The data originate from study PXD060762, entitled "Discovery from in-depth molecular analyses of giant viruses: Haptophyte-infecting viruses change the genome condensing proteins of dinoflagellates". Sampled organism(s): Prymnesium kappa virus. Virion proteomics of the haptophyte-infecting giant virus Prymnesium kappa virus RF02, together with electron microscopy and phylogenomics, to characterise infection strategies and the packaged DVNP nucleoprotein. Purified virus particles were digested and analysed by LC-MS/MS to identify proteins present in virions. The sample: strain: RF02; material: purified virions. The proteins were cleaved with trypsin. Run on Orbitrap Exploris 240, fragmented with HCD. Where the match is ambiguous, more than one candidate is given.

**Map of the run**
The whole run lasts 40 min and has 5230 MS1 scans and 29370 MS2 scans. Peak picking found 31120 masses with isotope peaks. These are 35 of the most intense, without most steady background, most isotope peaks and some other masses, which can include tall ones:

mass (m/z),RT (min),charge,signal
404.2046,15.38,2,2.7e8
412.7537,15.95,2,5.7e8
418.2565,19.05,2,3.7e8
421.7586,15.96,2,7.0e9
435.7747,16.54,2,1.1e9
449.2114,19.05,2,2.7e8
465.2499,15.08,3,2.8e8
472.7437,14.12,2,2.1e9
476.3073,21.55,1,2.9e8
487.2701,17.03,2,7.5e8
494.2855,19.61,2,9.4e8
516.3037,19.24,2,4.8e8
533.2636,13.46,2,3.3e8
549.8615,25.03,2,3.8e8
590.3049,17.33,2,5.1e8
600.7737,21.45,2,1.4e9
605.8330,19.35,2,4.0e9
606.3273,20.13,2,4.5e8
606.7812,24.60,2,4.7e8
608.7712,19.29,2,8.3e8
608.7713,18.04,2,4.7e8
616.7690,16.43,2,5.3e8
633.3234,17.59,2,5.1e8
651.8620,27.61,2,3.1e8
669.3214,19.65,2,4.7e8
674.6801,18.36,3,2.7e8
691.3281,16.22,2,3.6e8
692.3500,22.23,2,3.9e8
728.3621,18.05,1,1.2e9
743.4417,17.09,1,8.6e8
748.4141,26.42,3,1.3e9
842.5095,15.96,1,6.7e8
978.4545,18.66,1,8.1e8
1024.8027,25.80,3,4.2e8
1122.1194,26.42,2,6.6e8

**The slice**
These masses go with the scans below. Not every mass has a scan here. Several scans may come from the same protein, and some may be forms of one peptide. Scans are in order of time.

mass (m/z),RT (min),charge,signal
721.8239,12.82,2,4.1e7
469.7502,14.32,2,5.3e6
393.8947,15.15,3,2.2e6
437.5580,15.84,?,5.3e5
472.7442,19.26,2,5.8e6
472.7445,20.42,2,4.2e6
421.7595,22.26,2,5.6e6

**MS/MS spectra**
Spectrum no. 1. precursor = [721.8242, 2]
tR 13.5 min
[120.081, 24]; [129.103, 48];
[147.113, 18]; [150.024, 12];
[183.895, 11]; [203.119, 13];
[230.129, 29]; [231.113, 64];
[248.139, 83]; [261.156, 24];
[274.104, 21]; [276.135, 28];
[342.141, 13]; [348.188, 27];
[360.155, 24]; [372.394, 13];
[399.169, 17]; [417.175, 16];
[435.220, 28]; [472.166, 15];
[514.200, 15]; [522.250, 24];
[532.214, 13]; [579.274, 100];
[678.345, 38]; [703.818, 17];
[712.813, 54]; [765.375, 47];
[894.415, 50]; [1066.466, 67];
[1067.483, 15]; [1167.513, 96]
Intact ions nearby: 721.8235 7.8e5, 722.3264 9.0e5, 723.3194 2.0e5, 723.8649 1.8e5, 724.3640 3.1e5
Interpretation: QFTGDESVGSSSNK (0.99)
Assignments:
- 579.274: y6
- 1167.513: y12
- 248.139: a2
- 1066.466: y11
- 712.813: prec-H2O 2+
- 894.415: y9
- 129.103: y1-H2O
- 765.375: y8
- 678.345: y7
- 276.135: b2
- 435.220: y4
- 348.188: y3
- 261.156: y2
- 360.155: b3-NH3
- 120.081: F immonium
- 522.250: y5
- 274.104: internal TGD
- 147.113: y1
- 417.175: b4-NH3

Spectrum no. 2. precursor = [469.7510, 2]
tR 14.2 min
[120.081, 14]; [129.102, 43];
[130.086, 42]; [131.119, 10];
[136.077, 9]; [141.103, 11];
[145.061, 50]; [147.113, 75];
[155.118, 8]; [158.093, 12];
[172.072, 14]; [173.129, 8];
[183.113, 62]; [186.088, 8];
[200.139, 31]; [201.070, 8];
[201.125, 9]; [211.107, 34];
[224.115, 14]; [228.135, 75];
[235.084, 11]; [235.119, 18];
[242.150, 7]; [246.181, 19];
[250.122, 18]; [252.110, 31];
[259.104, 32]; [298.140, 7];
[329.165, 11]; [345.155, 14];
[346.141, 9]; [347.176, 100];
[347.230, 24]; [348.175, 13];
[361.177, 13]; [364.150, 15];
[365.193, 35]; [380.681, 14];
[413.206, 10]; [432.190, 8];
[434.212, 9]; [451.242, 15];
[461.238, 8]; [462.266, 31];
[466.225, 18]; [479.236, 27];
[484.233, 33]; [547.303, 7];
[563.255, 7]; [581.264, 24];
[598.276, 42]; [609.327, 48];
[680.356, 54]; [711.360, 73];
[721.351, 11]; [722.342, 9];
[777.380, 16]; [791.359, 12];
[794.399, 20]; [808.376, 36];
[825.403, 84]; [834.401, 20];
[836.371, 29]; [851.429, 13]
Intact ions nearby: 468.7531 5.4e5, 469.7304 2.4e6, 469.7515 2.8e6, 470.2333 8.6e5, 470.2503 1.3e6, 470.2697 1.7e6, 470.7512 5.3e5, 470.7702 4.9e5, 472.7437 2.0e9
Interpretation: LNLNHPCK (0.90)
Assignments:
- 347.176: y3
- 825.403: y7
- 228.135: b2
- 147.113: y1
- 711.360: y6
- 129.102: y1-H2O
- 130.086: y1-NH3
- 598.276: y5
- 808.376: y7-NH3
- 365.193: internal LNH
- 211.107: b2-NH3
- 484.233: y4
- 200.139: a2
- 252.110: internal NH
- 479.236: internal NLNH
- 466.225: y4-H2O
- 250.122: y2
- 235.119: internal HP
- 224.115: internal NH-CO
- 329.165: y3-H2O
- 413.206: y7 2+
- 461.238: prec-NH3 2+
- 201.070: internal PC

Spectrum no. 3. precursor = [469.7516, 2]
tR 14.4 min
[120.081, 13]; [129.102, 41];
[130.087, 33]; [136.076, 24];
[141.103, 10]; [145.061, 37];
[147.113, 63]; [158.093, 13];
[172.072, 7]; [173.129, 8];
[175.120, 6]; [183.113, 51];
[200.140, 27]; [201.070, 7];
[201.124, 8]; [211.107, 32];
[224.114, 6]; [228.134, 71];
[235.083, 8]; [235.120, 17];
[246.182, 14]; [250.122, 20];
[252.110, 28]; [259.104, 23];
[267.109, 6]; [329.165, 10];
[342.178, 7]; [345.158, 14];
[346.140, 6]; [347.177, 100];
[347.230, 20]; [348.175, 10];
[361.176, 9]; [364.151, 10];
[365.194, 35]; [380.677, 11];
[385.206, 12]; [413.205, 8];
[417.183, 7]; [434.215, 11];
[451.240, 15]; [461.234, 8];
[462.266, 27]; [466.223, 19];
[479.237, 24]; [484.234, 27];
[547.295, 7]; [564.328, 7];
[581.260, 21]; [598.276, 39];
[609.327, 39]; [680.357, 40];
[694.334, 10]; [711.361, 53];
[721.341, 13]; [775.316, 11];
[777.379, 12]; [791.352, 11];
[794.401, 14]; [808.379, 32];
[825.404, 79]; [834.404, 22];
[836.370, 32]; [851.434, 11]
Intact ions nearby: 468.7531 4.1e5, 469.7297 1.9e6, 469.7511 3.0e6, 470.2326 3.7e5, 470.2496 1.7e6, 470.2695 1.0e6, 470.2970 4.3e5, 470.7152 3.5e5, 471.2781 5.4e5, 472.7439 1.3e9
The same precursor as scan 2 and at about the same time. Recurring here: scan 2's y1, y2, y3, y4, y5, y6, y7 and y7 2+.
Interpretation: LNLNHPCK (0.90)
Assignments:
- 347.177: y3
- 825.404: y7
- 228.134: b2
- 147.113: y1
- 711.361: y6
- 129.102: y1-H2O
- 598.276: y5
- 365.194: internal LNH
- 130.087: y1-NH3
- 808.379: y7-NH3
- 211.107: b2-NH3
- 252.110: internal NH
- 484.234: y4
- 200.140: a2
- 479.237: internal NLNH
- 250.122: y2
- 466.223: y4-H2O
- 235.120: internal HP
- 694.334: y6-NH3
- 329.165: y3-H2O
- 461.234: prec-NH3 2+
- 413.205: y7 2+
- 342.178: internal NLN
- 201.070: internal PC
- 224.114: internal NH-CO

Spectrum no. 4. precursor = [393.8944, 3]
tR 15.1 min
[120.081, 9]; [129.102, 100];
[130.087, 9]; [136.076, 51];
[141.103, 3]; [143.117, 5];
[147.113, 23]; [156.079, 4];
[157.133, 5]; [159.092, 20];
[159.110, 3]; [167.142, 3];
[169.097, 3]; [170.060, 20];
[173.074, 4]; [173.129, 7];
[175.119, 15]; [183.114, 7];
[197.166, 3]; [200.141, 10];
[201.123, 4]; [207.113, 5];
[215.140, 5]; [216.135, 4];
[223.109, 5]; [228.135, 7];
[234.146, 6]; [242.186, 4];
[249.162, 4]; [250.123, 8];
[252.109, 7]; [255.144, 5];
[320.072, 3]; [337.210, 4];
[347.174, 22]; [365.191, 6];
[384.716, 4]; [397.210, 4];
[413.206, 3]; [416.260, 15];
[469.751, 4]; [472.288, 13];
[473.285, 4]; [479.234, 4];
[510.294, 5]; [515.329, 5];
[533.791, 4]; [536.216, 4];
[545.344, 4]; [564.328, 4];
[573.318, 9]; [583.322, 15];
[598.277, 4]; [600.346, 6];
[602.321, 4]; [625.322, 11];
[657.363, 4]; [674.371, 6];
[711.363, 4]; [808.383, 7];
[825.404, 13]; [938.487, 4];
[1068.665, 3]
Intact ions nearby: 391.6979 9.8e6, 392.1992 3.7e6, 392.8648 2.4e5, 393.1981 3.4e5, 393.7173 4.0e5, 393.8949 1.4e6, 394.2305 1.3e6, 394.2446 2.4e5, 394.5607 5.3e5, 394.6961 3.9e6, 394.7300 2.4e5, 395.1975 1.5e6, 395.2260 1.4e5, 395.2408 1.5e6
Compared with scan 3, the neutral mass is about 241.17 Da heavier. The peaks in common include that scan's y1, y2, y3, y5, y6, y7 and y7 2+.
Interpretation: IKLNLNHPCK (0.90)
Assignments:
- 129.102: y1-H2O
- 147.113: y1
- 347.174: y3
- 825.404: y7
- 130.087: y1-NH3
- 250.123: y2
- 808.383: y7-NH3
- 711.363: y6
- 469.751: y8 2+
- 598.277: y5
- 533.791: y9 2+
- 938.487: y8
- 242.186: b2
- 413.206: y7 2+

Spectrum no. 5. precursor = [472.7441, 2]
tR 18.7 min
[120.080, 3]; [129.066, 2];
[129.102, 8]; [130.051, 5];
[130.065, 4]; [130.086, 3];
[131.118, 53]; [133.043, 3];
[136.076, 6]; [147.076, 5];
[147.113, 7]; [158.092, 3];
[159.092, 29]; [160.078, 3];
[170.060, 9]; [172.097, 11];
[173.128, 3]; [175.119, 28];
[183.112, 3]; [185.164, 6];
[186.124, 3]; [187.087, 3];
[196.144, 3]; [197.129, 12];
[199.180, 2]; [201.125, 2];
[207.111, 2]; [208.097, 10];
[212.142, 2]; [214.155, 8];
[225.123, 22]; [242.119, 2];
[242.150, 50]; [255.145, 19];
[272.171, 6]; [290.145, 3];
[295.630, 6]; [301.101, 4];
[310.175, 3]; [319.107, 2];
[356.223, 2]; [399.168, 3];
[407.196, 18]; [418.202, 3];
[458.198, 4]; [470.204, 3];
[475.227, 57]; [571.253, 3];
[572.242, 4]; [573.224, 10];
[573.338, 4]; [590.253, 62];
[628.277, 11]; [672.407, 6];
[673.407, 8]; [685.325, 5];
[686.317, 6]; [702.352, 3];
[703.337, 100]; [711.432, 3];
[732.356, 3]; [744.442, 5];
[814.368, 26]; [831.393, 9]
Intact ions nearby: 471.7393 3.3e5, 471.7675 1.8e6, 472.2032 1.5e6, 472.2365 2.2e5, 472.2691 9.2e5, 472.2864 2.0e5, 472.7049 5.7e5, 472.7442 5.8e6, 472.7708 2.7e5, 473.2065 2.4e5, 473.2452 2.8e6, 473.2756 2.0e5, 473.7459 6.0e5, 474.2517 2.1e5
Interpretation: LQLN[+0.9840]GQDR (0.99)
Assignments:
- 703.337: y6
- 590.253: y5
- 475.227: y4
- 242.150: b2
- 175.119: y1
- 814.368: y7-NH3
- 225.123: b2-NH3
- 407.196: y7-H2O 2+
- 573.224: y5-NH3
- 831.393: y7
- 214.155: a2
- 686.317: y6-NH3
- 295.630: y5 2+
- 685.325: y6-H2O
- 572.242: y5-H2O
- 458.198: y4-NH3
- 418.202: y3
- 158.092: y1-NH3
- 290.145: y2

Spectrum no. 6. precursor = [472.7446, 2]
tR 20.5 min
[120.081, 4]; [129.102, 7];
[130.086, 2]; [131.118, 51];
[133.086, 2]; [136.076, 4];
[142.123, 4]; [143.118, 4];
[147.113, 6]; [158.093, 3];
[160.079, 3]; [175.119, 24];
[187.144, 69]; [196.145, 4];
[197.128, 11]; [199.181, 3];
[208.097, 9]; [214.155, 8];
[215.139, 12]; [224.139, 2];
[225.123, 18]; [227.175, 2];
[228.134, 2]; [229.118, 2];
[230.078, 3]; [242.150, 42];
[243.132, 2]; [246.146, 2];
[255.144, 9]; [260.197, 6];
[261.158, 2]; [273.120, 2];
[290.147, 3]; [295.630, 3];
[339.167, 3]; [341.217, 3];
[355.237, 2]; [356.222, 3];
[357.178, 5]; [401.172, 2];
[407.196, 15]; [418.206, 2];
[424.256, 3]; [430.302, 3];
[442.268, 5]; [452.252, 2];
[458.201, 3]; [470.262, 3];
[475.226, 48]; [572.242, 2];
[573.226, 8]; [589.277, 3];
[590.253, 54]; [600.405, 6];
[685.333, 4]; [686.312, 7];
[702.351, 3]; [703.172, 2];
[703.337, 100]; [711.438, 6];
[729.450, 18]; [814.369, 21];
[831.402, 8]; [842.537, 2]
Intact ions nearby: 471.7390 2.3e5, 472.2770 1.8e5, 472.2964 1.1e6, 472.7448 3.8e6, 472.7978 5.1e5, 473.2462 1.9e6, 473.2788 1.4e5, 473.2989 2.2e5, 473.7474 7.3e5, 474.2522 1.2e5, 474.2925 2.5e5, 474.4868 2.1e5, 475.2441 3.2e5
Same precursor as scan 5, but 2 min later. Recurring here: that scan's y1, y2, y3, y4, y5, y5 2+, y6 and y7.
Interpretation: LQLN[+0.9840]GQDR (0.99)
Assignments:
- 703.337: y6
- 590.253: y5
- 475.226: y4
- 242.150: b2
- 175.119: y1
- 814.369: y7-NH3
- 225.123: b2-NH3
- 407.196: y7-H2O 2+
- 831.402: y7
- 214.155: a2
- 573.226: y5-NH3
- 686.312: y6-NH3
- 442.268: a4
- 357.178: internal QLN[+0.9840]
- 685.333: y6-H2O
- 290.147: y2
- 470.262: b4
- 458.201: y4-NH3
- 295.630: y5 2+
- 158.093: y1-NH3
- 452.252: b4-H2O
- 273.120: y2-NH3
- 418.206: y3
- 572.242: y5-H2O
- 355.237: b3
- 229.118: internal LN[+0.9840]
- 224.139: b2-H2O

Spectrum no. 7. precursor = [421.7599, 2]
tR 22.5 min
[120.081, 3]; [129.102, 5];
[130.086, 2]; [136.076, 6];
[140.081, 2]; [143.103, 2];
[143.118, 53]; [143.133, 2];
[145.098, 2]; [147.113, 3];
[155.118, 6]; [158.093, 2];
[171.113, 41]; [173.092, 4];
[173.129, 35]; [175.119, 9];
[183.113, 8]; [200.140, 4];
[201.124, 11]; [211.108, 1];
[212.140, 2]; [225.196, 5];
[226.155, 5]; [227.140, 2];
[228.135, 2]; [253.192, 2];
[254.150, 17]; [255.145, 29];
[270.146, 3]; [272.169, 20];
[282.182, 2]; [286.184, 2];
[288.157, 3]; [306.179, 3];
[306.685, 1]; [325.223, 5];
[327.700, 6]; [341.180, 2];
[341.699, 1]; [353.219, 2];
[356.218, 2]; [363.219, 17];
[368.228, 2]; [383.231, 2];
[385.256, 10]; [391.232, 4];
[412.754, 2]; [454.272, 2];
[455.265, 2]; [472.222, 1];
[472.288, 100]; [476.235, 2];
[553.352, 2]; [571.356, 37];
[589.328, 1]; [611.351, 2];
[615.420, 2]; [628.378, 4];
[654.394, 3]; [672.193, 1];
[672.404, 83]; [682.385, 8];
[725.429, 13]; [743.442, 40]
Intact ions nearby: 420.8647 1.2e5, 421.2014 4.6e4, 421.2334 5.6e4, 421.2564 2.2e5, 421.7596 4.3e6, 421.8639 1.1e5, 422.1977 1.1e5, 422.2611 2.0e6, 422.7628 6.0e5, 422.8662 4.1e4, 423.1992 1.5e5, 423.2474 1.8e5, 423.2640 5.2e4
Interpretation: VATVSLPR (0.99)
Assignments:
- 472.288: y4
- 672.404: y6
- 143.118: a2
- 171.113: b2
- 743.442: y7
- 173.129: internal TV-CO
- 255.145: y2-NH3
- 272.169: y2
- 363.219: y7-H2O 2+
- 254.150: b3-H2O
- 725.429: y7-H2O
- 201.124: internal TV
- 385.256: y3
- 175.119: y1
- 183.113: internal TV-H2O
- 327.700: y6-H2O 2+
- 173.092: internal AT
- 288.157: internal TVS
- 654.394: y6-H2O
- 270.146: internal TVS-H2O
- 412.754: prec-H2O 2+
- 353.219: b4-H2O
- 145.098: internal AT-CO
- 455.265: y4-NH3
- 228.135: y4-NH3 2+
- 158.093: y1-NH3
- 286.184: y5 2+
- 553.352: y5-H2O
- 368.228: y3-NH3

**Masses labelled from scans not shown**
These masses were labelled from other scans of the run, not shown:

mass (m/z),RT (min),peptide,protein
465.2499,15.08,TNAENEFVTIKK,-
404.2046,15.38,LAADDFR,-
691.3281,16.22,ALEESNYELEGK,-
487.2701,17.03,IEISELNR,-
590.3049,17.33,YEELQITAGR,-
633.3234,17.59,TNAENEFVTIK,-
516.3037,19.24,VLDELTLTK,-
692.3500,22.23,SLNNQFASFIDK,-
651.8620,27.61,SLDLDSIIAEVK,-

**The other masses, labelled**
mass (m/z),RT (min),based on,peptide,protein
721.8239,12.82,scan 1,QFTGDESVGSSSNK,MCP
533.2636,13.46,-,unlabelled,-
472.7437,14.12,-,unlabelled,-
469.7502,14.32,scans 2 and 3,LNLNHPCK,MCP
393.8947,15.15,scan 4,IKLNLNHPCK,MCP
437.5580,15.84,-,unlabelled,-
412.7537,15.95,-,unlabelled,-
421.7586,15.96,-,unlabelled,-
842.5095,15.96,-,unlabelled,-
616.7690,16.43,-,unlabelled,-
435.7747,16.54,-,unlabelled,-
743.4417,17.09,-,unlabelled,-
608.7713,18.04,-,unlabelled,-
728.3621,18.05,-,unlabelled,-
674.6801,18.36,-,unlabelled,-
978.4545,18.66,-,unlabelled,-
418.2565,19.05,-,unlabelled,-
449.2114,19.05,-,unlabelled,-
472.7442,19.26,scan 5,LQLN[+0.9840]GQDR,MCP
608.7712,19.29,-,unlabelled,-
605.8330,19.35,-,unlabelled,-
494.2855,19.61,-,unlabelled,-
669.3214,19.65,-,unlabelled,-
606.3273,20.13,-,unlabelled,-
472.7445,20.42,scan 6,LQLN[+0.9840]GQDR,MCP
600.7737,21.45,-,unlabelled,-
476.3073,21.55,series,"probably an ethoxylated polymer, in a series 44.026 Da apart in neutral mass",-
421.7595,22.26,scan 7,VATVSLPR,"Trypsin (P00761) of Sus scrofa, a contaminant"
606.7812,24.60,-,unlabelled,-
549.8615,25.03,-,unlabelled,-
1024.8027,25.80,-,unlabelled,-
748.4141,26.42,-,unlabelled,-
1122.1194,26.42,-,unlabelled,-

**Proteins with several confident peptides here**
- Scans 1, 2, 3, 4, 5 and 6: 4 peptides of Major capsid protein (MCP, A0A059V7K8, Prymnesium kappa virus). These scans cover residues 165-188 and 311-318 of its 333 residues.